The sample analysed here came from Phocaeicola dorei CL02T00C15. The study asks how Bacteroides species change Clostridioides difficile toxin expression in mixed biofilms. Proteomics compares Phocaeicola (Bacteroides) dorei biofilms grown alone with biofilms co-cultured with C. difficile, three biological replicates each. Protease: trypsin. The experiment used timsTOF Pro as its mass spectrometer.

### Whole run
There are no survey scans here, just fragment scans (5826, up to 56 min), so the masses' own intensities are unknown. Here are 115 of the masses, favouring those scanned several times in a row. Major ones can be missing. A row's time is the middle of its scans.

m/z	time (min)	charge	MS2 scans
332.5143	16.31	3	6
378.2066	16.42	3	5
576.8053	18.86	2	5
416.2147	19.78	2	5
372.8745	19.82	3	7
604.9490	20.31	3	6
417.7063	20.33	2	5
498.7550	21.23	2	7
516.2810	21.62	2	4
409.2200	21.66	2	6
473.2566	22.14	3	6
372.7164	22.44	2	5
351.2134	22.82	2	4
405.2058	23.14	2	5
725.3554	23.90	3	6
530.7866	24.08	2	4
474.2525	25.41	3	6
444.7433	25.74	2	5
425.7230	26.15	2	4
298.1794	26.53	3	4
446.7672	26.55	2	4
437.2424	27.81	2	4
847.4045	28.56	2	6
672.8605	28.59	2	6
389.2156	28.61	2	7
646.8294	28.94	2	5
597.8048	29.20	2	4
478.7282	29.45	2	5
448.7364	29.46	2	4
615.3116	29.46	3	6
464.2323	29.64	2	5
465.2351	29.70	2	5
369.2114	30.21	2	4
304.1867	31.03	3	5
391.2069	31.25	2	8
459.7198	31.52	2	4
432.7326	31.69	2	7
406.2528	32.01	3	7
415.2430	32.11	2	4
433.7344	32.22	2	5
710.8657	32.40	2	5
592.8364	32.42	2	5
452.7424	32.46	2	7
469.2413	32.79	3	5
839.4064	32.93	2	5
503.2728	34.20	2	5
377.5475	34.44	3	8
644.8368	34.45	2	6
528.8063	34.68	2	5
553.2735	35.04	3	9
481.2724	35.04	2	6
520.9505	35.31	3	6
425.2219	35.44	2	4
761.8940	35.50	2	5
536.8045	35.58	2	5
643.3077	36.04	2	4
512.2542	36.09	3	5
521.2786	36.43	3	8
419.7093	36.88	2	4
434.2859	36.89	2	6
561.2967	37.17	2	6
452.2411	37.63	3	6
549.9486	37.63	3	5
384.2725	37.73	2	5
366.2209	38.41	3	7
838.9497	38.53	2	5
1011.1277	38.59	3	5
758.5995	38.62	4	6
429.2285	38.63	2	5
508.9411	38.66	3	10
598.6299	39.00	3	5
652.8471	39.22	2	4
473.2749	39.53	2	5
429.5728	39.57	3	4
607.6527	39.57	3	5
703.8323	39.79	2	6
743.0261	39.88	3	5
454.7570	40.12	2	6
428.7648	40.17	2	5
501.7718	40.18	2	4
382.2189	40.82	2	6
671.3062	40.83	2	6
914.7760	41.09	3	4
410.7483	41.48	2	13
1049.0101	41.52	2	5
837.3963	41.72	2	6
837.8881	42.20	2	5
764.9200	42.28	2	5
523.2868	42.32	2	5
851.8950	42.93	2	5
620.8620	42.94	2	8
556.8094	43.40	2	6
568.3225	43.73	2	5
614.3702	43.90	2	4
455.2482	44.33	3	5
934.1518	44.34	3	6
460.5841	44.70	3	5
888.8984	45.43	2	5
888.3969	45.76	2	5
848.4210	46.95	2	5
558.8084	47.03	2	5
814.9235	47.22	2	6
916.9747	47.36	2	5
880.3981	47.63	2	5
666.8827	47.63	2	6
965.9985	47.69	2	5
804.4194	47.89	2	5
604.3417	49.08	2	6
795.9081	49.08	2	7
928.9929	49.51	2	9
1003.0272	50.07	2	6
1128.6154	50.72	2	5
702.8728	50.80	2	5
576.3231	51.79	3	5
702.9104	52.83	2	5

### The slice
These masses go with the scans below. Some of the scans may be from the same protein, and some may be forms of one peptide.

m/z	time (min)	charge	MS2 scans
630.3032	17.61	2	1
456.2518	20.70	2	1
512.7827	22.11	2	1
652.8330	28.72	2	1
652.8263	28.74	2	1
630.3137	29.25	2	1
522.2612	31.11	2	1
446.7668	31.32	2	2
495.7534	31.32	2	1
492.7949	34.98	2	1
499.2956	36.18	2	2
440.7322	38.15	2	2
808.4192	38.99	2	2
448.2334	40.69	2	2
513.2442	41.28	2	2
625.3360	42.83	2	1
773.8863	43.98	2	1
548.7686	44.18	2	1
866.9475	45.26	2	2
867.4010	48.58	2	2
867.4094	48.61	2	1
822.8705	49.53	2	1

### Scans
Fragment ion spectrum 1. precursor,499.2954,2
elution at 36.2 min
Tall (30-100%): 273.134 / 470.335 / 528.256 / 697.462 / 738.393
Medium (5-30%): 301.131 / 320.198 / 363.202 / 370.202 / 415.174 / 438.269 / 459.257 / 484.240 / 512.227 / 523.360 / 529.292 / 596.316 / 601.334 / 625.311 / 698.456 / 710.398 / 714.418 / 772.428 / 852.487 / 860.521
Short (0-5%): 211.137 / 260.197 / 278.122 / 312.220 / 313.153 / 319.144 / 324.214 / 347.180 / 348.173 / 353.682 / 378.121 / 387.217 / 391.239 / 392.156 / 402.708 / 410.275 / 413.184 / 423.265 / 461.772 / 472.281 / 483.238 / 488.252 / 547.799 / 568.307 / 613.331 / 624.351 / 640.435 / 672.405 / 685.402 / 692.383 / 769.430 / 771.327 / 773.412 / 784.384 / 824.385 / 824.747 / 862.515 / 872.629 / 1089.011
What each peak is: 528.256 b5; 738.393 b7; 470.335 y4; 697.462 y7; 273.134 a2; 710.398 a7; 860.521 y8; 301.131 b2; 415.174 b4; 625.311 b6; 260.197 y2; 640.435 y6; 313.153 b6^2
Best candidate: HYGGIPLIK (0.99)
Protein: RagB/SusD family nutrient uptake outer membrane protein (QNN11_20065, A0AA95HN50)

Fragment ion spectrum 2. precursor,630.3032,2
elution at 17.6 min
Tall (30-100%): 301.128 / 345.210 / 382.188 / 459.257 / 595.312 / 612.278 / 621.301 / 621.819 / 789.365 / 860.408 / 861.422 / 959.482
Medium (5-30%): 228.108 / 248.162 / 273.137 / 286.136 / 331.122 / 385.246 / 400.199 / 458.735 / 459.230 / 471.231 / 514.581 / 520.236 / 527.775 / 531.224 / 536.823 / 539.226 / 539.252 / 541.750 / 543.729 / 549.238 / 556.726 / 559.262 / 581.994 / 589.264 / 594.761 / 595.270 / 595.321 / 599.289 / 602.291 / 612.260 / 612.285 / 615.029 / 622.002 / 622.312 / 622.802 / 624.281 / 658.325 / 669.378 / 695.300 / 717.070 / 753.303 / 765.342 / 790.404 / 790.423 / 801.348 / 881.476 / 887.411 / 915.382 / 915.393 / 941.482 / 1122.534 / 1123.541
What each peak is: 959.482 y9; 621.301 precursor-18^2; 860.408 y8; 301.128 b2; 459.257 y4; 345.210 y3; 789.365 y7; 382.188 b3-18; 273.137 a2; 248.162 y2; 400.199 b3; 1123.541 y10 13C; 1122.534 y10; 801.348 b7; 915.393 b8; 471.231 b4; 941.482 y9-18; 331.122 int NTD
Best candidate: HYVANTDNPTK (0.99)
Protein: SusD/RagB family nutrient-binding outer membrane lipoprotein (CE91St7_06680, A0A076IXJ2)

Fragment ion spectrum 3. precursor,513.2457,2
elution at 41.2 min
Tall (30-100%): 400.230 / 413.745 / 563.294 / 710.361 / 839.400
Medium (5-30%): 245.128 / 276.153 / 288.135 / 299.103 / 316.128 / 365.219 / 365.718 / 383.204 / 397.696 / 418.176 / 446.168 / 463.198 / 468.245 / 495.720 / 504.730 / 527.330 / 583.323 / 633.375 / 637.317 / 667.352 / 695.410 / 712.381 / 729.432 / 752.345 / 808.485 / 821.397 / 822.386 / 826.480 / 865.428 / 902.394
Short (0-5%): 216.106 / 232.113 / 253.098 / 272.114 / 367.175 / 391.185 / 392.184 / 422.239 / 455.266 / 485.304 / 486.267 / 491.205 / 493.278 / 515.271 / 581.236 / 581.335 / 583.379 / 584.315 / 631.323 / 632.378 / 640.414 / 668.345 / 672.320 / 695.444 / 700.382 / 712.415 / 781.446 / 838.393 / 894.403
What each peak is: 710.361 y5; 839.400 y6; 563.294 y4; 400.230 y3; 383.204 y3-17; 288.135 a2; 504.730 precursor-17^2; 821.397 y6-18; 316.128 b2; 463.198 b3; 822.386 y6-17
Best candidate: WEFYPQR (0.98)
Protein: SusD/RagB family nutrient-binding outer membrane lipoprotein (CE91St7_06680, A0A076IXJ2)

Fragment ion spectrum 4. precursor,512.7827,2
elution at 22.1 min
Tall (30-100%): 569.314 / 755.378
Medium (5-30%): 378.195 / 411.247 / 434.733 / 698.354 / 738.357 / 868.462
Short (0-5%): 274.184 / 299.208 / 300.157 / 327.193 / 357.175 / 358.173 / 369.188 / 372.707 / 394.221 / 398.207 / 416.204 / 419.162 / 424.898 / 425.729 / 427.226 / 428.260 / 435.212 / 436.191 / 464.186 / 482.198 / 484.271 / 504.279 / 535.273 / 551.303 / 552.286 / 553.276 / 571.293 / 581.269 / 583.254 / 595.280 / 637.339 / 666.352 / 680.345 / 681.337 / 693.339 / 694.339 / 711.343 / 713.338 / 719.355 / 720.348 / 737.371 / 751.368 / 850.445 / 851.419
What each peak is: 755.378 y7; 569.314 y5; 868.462 y8; 434.733 y8^2; 698.354 y6; 738.357 y7-17; 411.247 y3; 378.195 y7^2; 425.729 b9^2; 394.221 y3-17; 737.371 y7-18; 551.303 y5-18; 681.337 y6-17; 552.286 y5-17; 484.271 y9^2; 850.445 b9; 274.184 y2; 680.345 y6-18; 751.368 b8; 357.175 int IGEG; 369.188 y7-18^2; 300.157 int IGE
Best candidate: GVIGEGTHVR (0.99)
Protein: Dihydrolipoamide acyltransferase (FSA04_08055, A0A5C6LB67)

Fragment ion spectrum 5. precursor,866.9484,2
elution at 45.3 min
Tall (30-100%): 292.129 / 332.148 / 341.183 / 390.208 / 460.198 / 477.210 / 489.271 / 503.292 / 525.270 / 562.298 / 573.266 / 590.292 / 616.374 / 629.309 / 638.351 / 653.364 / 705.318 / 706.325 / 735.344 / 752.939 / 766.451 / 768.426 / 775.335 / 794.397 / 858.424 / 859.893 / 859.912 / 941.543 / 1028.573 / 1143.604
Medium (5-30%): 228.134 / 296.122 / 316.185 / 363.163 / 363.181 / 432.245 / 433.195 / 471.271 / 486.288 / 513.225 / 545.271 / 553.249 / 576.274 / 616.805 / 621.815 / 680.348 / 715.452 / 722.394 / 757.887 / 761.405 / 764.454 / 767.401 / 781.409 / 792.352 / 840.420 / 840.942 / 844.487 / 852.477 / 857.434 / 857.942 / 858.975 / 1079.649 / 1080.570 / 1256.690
What each peak is: 941.543 y8; 590.292 b6; 573.266 b6-17; 616.374 y5; 858.424 precursor-17^2; 1028.573 y9; 1143.604 y10; 390.208 y3; 503.292 y4; 477.210 b5; 292.129 b3; 562.298 a6; 705.318 b7; 794.397 y14-17^2; 775.335 b8-17; 471.271 y8^2; 363.163 b4; 792.352 b8; 228.134 int NL; 857.942 precursor-18^2; 844.487 y7; 1256.690 y11; 715.452 y6
Best candidate: AGYANLDSPEVLINTR (0.99)
Protein: RagB/SusD family nutrient uptake outer membrane protein (QNN11_20065, A0AA95HN50)

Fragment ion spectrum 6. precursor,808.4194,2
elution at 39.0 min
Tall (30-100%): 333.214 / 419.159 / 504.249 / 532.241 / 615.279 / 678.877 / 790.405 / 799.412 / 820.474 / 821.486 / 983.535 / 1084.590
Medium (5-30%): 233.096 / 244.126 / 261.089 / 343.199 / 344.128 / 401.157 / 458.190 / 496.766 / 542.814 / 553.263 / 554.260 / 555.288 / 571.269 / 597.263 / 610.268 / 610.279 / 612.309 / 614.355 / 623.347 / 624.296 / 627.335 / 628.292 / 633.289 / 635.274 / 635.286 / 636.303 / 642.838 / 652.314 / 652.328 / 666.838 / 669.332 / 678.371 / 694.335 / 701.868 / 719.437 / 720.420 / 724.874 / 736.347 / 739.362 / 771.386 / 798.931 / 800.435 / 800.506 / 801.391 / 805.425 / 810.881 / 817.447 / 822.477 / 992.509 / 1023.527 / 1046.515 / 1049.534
What each peak is: 532.241 b5; 1084.590 y10; 799.412 precursor-18^2; 504.249 a5; 983.535 y9; 820.474 y8; 333.214 y3; 419.159 b4; 615.279 b6-18; 633.289 b6; 261.089 b2; 678.371 y13^2; 344.128 b3-18; 233.096 a2
Best candidate: METGLTYTSTVVVSK (0.99)
Protein: Dihydrolipoamide acyltransferase (FSA04_08055, A0A5C6LB67)

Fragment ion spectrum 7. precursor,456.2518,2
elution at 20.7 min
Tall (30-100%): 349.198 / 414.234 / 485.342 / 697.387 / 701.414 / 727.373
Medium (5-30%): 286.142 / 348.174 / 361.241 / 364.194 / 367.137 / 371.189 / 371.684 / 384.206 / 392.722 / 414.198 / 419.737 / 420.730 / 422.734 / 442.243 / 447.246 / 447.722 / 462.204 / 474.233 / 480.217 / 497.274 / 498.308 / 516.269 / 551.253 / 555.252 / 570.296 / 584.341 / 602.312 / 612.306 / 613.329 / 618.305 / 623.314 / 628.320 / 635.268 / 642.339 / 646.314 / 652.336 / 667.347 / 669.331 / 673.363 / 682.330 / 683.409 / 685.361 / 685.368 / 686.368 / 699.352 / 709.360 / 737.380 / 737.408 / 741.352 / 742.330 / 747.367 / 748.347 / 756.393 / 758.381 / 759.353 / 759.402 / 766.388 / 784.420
What each peak is: 727.373 y6; 613.329 y5; 709.360 y6-18; 367.137 int NDH; 480.217 int LNDH; 414.198 b4; 447.246 precursor-18^2; 498.308 y4; 551.253 b5; 747.367 b7-18; 420.730 y7^2; 361.241 y3; 364.194 y6^2
Best candidate: ALNDHLTK (0.98)
Protein: SusD/RagB family nutrient-binding outer membrane lipoprotein (CE91St7_06680, A0A076IXJ2)

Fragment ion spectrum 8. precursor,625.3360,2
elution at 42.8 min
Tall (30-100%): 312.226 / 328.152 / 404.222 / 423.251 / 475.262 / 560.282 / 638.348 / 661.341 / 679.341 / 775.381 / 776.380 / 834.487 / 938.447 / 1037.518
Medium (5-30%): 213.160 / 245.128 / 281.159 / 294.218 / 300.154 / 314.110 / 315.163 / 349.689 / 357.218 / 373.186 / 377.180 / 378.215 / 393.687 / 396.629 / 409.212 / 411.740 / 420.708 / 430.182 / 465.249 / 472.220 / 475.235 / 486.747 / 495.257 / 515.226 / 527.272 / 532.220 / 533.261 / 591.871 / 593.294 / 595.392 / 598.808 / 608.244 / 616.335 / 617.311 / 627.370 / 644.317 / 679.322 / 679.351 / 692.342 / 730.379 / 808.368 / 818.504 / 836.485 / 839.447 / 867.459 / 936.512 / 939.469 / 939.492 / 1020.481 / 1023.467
What each peak is: 661.341 y6; 938.447 y8; 475.262 y5; 775.381 y7; 1037.518 y9; 560.282 y10-17^2; 404.222 y4; 312.226 b3; 213.160 b2; 377.180 int VYN; 294.218 b3-18; 616.335 precursor-18^2; 1020.481 y9-17; 644.317 y6-17
Best candidate: IVVYNWASAAR (0.99)
Protein: SusD/RagB family nutrient-binding outer membrane lipoprotein (CE91St7_06680, A0A076IXJ2)

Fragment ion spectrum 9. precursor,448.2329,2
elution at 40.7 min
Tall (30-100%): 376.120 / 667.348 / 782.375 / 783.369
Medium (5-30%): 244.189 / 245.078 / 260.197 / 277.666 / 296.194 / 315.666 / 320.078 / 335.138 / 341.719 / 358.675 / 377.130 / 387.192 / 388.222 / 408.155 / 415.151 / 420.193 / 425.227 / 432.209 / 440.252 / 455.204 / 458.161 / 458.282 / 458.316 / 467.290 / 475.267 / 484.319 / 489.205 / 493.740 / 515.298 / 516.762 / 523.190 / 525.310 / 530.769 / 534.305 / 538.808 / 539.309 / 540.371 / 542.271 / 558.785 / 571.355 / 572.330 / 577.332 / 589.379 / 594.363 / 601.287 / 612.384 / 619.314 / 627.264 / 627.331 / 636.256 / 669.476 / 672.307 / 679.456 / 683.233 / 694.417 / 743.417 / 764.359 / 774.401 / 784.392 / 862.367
What each peak is: 782.375 y6; 667.348 y5; 376.120 int DEM; 408.155 int EMF; 764.359 y6-18; 489.205 b4; 260.197 y2
Best candidate: LDEMFLK (0.95)
Protein: RagB/SusD family nutrient uptake outer membrane protein (QNN11_20065, A0AA95HN50)

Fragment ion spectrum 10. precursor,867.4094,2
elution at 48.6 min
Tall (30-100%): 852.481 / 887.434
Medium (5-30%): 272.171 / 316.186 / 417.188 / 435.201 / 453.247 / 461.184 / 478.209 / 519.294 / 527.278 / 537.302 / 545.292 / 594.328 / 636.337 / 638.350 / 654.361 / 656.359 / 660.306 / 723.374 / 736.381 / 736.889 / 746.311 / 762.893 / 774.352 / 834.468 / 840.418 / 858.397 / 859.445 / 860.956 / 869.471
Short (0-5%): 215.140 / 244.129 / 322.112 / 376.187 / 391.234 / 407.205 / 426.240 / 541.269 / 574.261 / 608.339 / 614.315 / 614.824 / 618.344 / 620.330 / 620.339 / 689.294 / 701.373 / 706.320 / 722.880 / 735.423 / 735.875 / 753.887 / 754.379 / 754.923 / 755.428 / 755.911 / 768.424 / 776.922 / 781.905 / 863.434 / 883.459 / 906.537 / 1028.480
What each peak is: 840.418 y7; 858.397 precursor-18^2; 272.171 y2; 746.311 b6-17; 478.209 b3; 461.184 b3-17; 706.320 b5; 574.261 b4-17; 689.294 b5-17; 1028.480 y9
Best candidate: QYWLDGMPENLDPR (0.90)
Protein: SusD/RagB family nutrient-binding outer membrane lipoprotein (CE91St7_06680, A0A076IXJ2)

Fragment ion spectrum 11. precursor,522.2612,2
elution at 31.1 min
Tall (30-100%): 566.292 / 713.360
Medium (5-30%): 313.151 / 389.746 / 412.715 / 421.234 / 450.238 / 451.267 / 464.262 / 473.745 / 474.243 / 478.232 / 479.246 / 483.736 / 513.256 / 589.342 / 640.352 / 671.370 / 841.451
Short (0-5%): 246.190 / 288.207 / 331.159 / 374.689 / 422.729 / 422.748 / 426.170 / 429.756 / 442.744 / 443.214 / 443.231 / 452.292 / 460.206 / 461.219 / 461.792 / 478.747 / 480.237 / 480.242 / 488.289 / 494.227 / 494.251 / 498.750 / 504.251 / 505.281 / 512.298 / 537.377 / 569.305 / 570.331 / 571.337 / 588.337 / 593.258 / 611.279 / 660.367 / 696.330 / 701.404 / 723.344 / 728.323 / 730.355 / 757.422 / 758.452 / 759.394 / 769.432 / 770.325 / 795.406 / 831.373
What each peak is: 713.360 y5; 566.292 y4; 451.267 y3; 841.451 y6; 421.234 y6^2; 513.256 precursor-18^2; 478.232 b4; 412.715 y6-17^2; 313.151 b3-18; 450.238 a4; 478.747 y7^2; 288.207 y2; 331.159 b3; 426.170 int FDY; 593.258 b5; 696.330 y5-17
Best candidate: SDKFDYLR (0.99)
Protein: RagB/SusD family nutrient uptake outer membrane protein (QNN11_20065, A0AA95HN50)

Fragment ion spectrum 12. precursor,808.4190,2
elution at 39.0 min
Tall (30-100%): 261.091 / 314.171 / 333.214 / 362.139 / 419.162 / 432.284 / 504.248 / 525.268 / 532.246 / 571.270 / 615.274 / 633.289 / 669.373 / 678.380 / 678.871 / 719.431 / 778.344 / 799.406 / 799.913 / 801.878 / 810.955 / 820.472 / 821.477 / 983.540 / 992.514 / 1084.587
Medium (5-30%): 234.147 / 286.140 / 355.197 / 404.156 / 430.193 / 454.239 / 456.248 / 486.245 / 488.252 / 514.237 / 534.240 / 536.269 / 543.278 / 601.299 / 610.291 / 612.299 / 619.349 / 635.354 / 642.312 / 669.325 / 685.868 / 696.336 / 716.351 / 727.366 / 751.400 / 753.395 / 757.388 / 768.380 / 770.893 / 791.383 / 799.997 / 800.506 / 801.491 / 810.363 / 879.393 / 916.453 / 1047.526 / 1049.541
The same precursor as scan 6 and at about the same time. Recurring here: that scan's b4, b5, b6, y3, y8, y9, y10 and y13^2.
What each peak is: 799.913 precursor-17^2; 633.289 b6; 820.472 y8; 799.406 precursor-18^2; 719.431 y7; 1084.587 y10; 678.380 y13^2; 504.248 a5; 983.540 y9; 261.091 b2; 333.214 y3; 669.373 y13-18^2; 432.284 y4; 532.246 b5; 778.344 b7-18; 362.139 b3; 615.274 b6-18; 419.162 b4; 514.237 b5-18; 619.349 y12-17^2; 879.393 b8-18; 234.147 y2
Best candidate: METGLTYTSTVVVSK (0.99)
Protein: Dihydrolipoamide acyltransferase (FSA04_08055, A0A5C6LB67)

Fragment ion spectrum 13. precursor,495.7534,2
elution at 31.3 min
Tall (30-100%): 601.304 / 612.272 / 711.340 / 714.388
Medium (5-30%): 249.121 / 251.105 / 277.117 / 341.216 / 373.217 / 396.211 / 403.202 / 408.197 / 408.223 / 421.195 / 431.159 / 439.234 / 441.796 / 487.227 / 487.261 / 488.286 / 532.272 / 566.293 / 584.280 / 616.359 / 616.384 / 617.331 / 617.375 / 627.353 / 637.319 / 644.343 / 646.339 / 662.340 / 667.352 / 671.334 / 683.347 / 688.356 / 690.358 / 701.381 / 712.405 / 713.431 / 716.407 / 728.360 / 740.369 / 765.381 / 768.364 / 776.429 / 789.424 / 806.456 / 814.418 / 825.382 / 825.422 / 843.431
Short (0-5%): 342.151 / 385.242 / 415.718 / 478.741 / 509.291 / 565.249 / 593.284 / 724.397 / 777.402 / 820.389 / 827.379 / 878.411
What each peak is: 714.388 y6; 601.304 y5; 843.431 y7; 487.261 y4; 373.217 y3; 277.117 b2; 584.280 y5-17; 825.422 y7-18; 249.121 a2
Best candidate: FELNNPTR (0.99)
Protein: RagB/SusD family nutrient uptake outer membrane protein (QNN11_20065, A0AA95HN50)

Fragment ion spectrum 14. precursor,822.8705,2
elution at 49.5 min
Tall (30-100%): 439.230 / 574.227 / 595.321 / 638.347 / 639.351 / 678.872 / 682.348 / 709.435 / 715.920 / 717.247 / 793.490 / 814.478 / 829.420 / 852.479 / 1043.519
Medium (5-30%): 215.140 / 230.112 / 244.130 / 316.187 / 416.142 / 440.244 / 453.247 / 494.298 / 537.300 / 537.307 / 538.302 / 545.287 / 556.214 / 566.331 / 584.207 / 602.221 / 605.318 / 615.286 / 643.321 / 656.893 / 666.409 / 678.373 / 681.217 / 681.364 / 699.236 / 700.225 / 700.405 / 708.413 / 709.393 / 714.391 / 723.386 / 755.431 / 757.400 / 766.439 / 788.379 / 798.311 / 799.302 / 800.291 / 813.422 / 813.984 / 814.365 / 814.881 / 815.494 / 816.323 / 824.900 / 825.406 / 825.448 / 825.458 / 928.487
What each peak is: 829.420 y7; 682.348 y6; 1043.519 y9; 595.321 y5; 439.230 y3; 717.247 b6; 574.227 a5; 602.221 b5; 798.311 b7-18; 584.207 b5-18; 699.236 b6-18; 700.225 b6-17; 928.487 y8; 814.365 precursor-17^2; 416.142 b4; 816.323 b7; 244.130 int SGV; 538.302 y4
Best candidate: ENDGWDVFSGVYTR (0.99)
Protein: SusD/RagB family nutrient-binding outer membrane lipoprotein (CE91St7_06680, A0A076IXJ2)

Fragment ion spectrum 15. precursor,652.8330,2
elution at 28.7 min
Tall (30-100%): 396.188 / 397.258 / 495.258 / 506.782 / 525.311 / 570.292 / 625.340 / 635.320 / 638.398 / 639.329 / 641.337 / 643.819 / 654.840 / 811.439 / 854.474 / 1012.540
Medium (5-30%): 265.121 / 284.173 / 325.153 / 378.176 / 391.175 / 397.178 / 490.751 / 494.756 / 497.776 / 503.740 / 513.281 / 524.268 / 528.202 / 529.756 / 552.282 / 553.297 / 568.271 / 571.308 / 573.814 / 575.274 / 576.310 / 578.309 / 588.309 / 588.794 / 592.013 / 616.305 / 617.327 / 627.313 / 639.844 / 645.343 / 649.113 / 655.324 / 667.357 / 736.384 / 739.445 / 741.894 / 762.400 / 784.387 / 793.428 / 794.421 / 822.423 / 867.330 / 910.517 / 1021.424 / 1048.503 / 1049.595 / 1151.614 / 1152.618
What each peak is: 643.819 precursor-18^2; 854.474 y7; 1012.540 y9; 525.311 y4; 397.258 y3; 638.398 y5; 506.782 y9^2; 497.776 y9-18^2; 739.445 y6; 588.309 y10^2; 284.173 y2; 265.121 a2
Best candidate: EYGTDTIQIHK (0.99)
Protein: Adenine phosphoribosyltransferase (apt, A0A5C6LHI2)

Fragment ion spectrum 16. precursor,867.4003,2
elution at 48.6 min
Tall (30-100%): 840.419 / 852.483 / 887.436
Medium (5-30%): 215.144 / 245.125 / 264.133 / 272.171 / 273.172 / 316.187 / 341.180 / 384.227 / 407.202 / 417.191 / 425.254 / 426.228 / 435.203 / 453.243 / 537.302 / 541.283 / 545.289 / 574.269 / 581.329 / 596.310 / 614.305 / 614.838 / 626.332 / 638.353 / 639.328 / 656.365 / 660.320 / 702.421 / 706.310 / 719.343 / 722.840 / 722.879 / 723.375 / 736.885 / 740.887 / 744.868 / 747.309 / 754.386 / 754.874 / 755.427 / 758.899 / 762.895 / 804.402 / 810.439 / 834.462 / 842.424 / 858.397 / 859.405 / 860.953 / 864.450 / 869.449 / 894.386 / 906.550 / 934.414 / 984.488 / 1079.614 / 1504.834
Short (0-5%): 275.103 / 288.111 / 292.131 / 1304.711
Same precursor as scan 10 and at about the same time. The peaks in common include scan 10's b5, y2 and y7.
What each peak is: 840.419 y7; 858.397 precursor-18^2; 264.133 a2; 894.386 b7; 272.171 y2; 596.310 y5-18; 706.310 b5; 574.269 b4-17; 292.131 b2; 275.103 b2-17
Best candidate: QYWLDGMPENLDPR (0.90)
Protein: SusD/RagB family nutrient-binding outer membrane lipoprotein (CE91St7_06680, A0A076IXJ2)

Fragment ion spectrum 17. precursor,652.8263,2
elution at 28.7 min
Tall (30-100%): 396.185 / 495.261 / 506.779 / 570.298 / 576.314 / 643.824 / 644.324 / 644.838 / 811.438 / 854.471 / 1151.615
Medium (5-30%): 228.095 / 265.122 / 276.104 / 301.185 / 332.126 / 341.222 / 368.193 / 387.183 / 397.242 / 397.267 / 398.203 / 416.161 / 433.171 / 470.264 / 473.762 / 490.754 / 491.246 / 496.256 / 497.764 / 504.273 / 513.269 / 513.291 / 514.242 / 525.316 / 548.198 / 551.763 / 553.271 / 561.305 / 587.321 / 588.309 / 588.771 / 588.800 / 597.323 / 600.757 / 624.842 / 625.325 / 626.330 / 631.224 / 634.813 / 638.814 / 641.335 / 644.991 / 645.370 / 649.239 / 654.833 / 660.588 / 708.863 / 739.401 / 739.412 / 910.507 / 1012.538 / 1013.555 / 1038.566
The same precursor as scan 15 and at about the same time. Recurring here: scan 15's y4, y7, y9, y9^2 and y10^2.
What each peak is: 644.324 precursor-17^2; 506.779 y9^2; 643.824 precursor-18^2; 854.471 y7; 265.122 a2; 525.316 y4; 433.171 b4-18; 649.239 b6-18; 588.309 y10^2; 1012.538 y9; 548.198 b5-18; 497.764 y9-18^2; 332.126 b3-18
Best candidate: EYGTDTIQIHK (0.90)
Protein: Adenine phosphoribosyltransferase (apt, A0A5C6LHI2)

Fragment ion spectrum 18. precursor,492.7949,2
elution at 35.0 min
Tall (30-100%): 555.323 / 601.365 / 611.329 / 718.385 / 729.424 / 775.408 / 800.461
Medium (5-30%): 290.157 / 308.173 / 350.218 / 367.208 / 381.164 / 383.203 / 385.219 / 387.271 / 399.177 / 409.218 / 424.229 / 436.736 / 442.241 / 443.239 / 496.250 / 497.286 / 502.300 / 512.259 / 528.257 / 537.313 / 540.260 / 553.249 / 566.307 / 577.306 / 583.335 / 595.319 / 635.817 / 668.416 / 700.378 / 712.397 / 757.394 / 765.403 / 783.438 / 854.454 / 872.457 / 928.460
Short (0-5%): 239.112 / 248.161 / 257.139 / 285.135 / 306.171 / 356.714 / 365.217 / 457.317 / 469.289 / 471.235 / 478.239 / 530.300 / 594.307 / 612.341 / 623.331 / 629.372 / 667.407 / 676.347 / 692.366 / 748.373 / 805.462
What each peak is: 800.461 y7; 601.365 y5; 729.424 y6; 502.300 y4; 387.271 y3; 712.397 y6-17; 783.438 y7-17; 365.217 y6^2
Best candidate: AIAQVDIVR (0.99)
Protein: RagB/SusD family nutrient uptake outer membrane protein (QNN11_20065, A0AA95HN50)

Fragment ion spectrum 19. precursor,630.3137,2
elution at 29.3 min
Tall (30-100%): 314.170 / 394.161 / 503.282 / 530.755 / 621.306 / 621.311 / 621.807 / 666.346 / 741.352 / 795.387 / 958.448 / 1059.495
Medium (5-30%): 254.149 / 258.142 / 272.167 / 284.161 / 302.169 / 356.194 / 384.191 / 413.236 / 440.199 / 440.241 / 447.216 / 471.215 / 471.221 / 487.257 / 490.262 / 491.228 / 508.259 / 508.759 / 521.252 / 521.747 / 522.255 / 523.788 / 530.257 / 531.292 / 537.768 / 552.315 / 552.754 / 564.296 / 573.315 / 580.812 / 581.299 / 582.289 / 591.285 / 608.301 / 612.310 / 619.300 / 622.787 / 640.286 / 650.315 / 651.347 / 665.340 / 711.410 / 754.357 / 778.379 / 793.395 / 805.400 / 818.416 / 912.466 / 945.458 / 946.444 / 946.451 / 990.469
What each peak is: 1059.495 y9; 503.282 y5; 795.387 y7; 666.346 y6; 621.807 precursor-18^2 13C; 621.306 precursor-18^2; 958.448 y8; 394.161 int TYE; 302.169 b3; 447.216 b4-18; 471.215 y8-17^2; 284.161 b3-18; 521.252 y9-18^2; 530.257 y9^2
Best candidate: TVTYEYPTASK (0.99)
Protein: SusD/RagB family nutrient-binding outer membrane lipoprotein (CE91St7_06680, A0A076IXJ2)

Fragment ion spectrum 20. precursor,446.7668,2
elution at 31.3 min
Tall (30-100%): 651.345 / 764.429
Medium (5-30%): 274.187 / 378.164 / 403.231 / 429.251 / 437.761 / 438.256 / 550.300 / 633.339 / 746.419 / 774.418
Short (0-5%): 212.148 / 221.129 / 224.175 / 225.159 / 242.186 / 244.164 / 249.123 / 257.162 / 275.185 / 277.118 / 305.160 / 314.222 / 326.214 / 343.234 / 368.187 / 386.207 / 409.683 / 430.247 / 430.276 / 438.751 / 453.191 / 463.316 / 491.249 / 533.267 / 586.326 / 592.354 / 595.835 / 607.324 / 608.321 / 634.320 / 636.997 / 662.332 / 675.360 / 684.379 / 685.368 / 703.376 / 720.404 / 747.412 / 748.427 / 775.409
What each peak is: 651.345 y5; 764.429 y6; 550.300 y4; 274.187 y2; 378.164 int TFE; 437.761 precursor-18^2; 403.231 y3; 438.256 precursor-17^2; 746.419 y6-18; 633.339 y5-18; 634.320 y5-17; 242.186 b2; 343.234 b3; 386.207 y3-17; 277.118 int FE; 533.267 y4-17; 224.175 b2-18; 221.129 int TF-28; 491.249 int LTFE; 225.159 b2-17; 257.162 y2-17; 249.123 int TF
Best candidate: KLTFEVR (0.99)
Protein: Dihydrolipoamide acyltransferase (FSA04_08055, A0A5C6LB67)

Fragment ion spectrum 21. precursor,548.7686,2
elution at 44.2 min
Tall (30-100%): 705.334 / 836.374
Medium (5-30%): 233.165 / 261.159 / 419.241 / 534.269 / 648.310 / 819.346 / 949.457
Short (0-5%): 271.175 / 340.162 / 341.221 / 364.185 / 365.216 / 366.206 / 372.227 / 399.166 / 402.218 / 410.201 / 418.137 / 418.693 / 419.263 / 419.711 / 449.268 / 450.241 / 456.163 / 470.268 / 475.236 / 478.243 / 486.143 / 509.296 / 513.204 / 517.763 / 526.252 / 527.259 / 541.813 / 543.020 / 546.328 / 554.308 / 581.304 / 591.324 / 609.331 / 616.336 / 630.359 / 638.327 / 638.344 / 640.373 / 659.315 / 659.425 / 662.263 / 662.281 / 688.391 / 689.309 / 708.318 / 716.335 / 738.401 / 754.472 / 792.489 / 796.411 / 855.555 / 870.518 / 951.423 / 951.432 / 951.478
What each peak is: 836.374 y7; 705.334 y6; 233.165 a2; 949.457 y8; 419.241 y3; 648.310 y5; 261.159 b2; 819.346 y7-17; 534.269 y4; 418.137 int MGND; 418.693 y7^2; 475.236 y8^2; 402.218 y3-17; 271.175 y2-17
Best candidate: FLMGNDMLR (0.99)
Protein: RagB/SusD family nutrient uptake outer membrane protein (QNN11_20065, A0AA95HN50)

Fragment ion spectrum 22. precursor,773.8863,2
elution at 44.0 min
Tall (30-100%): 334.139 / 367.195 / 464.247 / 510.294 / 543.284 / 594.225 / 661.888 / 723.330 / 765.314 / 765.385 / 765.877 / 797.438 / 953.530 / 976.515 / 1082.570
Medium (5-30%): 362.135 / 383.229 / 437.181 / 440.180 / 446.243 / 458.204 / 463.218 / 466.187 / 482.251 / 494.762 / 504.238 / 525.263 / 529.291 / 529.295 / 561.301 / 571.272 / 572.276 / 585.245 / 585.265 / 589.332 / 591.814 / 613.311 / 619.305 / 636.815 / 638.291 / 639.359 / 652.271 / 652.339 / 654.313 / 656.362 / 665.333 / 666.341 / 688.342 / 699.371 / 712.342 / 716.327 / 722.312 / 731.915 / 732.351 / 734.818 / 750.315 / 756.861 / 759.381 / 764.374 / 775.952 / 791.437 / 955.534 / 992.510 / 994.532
What each peak is: 953.530 y9; 334.139 b3; 797.438 y7; 594.225 b5; 510.294 y4; 1082.570 y10; 750.315 b7
Best candidate: FADMEGVTSVYISK (0.90)
Protein: DUF4252 domain-containing protein (CE91St7_07630, A0A076IUE9)

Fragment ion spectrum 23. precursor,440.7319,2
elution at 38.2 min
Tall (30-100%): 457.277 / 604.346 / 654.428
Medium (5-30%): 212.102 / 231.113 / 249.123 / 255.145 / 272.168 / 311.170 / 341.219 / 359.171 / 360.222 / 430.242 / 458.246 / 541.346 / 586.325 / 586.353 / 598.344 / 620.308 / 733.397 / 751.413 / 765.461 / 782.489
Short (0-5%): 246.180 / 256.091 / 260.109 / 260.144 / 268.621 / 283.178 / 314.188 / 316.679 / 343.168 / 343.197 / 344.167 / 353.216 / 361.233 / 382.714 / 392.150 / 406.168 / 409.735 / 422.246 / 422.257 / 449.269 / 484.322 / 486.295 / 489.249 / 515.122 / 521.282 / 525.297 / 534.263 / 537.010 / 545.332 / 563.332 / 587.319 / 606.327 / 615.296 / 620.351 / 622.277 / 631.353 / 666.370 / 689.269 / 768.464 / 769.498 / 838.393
What each peak is: 457.277 y4; 604.346 y5; 249.123 a2; 311.170 int PNV; 359.171 int FPN; 360.222 y3; 751.413 y6; 246.180 y2; 587.319 y5-17; 343.197 y3-17
Best candidate: EFFPNVK (0.99)
Protein: SusD/RagB family nutrient-binding outer membrane lipoprotein (CE91St7_06680, A0A076IXJ2)

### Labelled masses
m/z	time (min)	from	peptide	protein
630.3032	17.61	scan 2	HYVANTDNPTK	SusD/RagB family nutrient-binding outer membrane lipoprotein (A0A076IXJ2)
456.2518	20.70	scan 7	ALNDHLTK	SusD/RagB family nutrient-binding outer membrane lipoprotein (A0A076IXJ2)
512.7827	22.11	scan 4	GVIGEGTHVR	Dihydrolipoamide acyltransferase (A0A5C6LB67)
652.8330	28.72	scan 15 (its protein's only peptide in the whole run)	EYGTDTIQIHK	apt (rests on one peptide)
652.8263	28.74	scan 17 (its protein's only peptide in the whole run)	EYGTDTIQIHK	apt (rests on one peptide)
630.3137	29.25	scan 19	TVTYEYPTASK	SusD/RagB family nutrient-binding outer membrane lipoprotein (A0A076IXJ2)
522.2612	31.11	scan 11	SDKFDYLR	RagB/SusD family nutrient uptake outer membrane protein (A0AA95HN50)
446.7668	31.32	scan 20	KLTFEVR	Dihydrolipoamide acyltransferase (A0A5C6LB67)
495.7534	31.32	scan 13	FELNNPTR	RagB/SusD family nutrient uptake outer membrane protein (A0AA95HN50)
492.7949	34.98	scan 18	AIAQVDIVR	RagB/SusD family nutrient uptake outer membrane protein (A0AA95HN50)
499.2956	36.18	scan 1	HYGGIPLIK	RagB/SusD family nutrient uptake outer membrane protein (A0AA95HN50)
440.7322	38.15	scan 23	EFFPNVK	SusD/RagB family nutrient-binding outer membrane lipoprotein (A0A076IXJ2)
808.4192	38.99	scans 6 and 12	METGLTYTSTVVVSK	Dihydrolipoamide acyltransferase (A0A5C6LB67)
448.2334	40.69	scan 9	LDEMFLK	RagB/SusD family nutrient uptake outer membrane protein (A0AA95HN50)
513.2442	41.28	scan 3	WEFYPQR	SusD/RagB family nutrient-binding outer membrane lipoprotein (A0A076IXJ2)
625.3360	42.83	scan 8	IVVYNWASAAR	SusD/RagB family nutrient-binding outer membrane lipoprotein (A0A076IXJ2)
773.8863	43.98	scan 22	FADMEGVTSVYISK	DUF4252 domain-containing protein (A0A076IUE9)
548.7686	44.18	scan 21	FLMGNDMLR	RagB/SusD family nutrient uptake outer membrane protein (A0AA95HN50)
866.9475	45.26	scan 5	AGYANLDSPEVLINTR	RagB/SusD family nutrient uptake outer membrane protein (A0AA95HN50)
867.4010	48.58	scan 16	QYWLDGMPENLDPR	SusD/RagB family nutrient-binding outer membrane lipoprotein (A0A076IXJ2)
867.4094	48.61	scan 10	QYWLDGMPENLDPR	SusD/RagB family nutrient-binding outer membrane lipoprotein (A0A076IXJ2)
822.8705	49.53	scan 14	ENDGWDVFSGVYTR	SusD/RagB family nutrient-binding outer membrane lipoprotein (A0A076IXJ2)

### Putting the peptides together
- Scans 1, 5, 9, 11, 13, 18 and 21: 7 peptides of RagB/SusD family nutrient uptake outer membrane protein (QNN11_20065, A0AA95HN50). These scans cover residues 122-129, 178-186, 321-336, 393-399, 473-481, 513-521 and 618-625 of its 658 residues.
- Scans 2, 3, 7, 8, 10, 14, 16, 19 and 23: 8 peptides of SusD/RagB family nutrient-binding outer membrane lipoprotein (CE91St7_06680, A0A076IXJ2). These scans cover residues 61-71, 126-132, 259-272, 319-343, 532-542, 548-555 and 613-619 of its 656 residues.
- Scans 4, 6, 12 and 20: 3 peptides of Dihydrolipoamide acyltransferase (FSA04_08055, A0A5C6LB67). These scans cover residues 2-16, 90-96 and 102-111 of its 124 residues.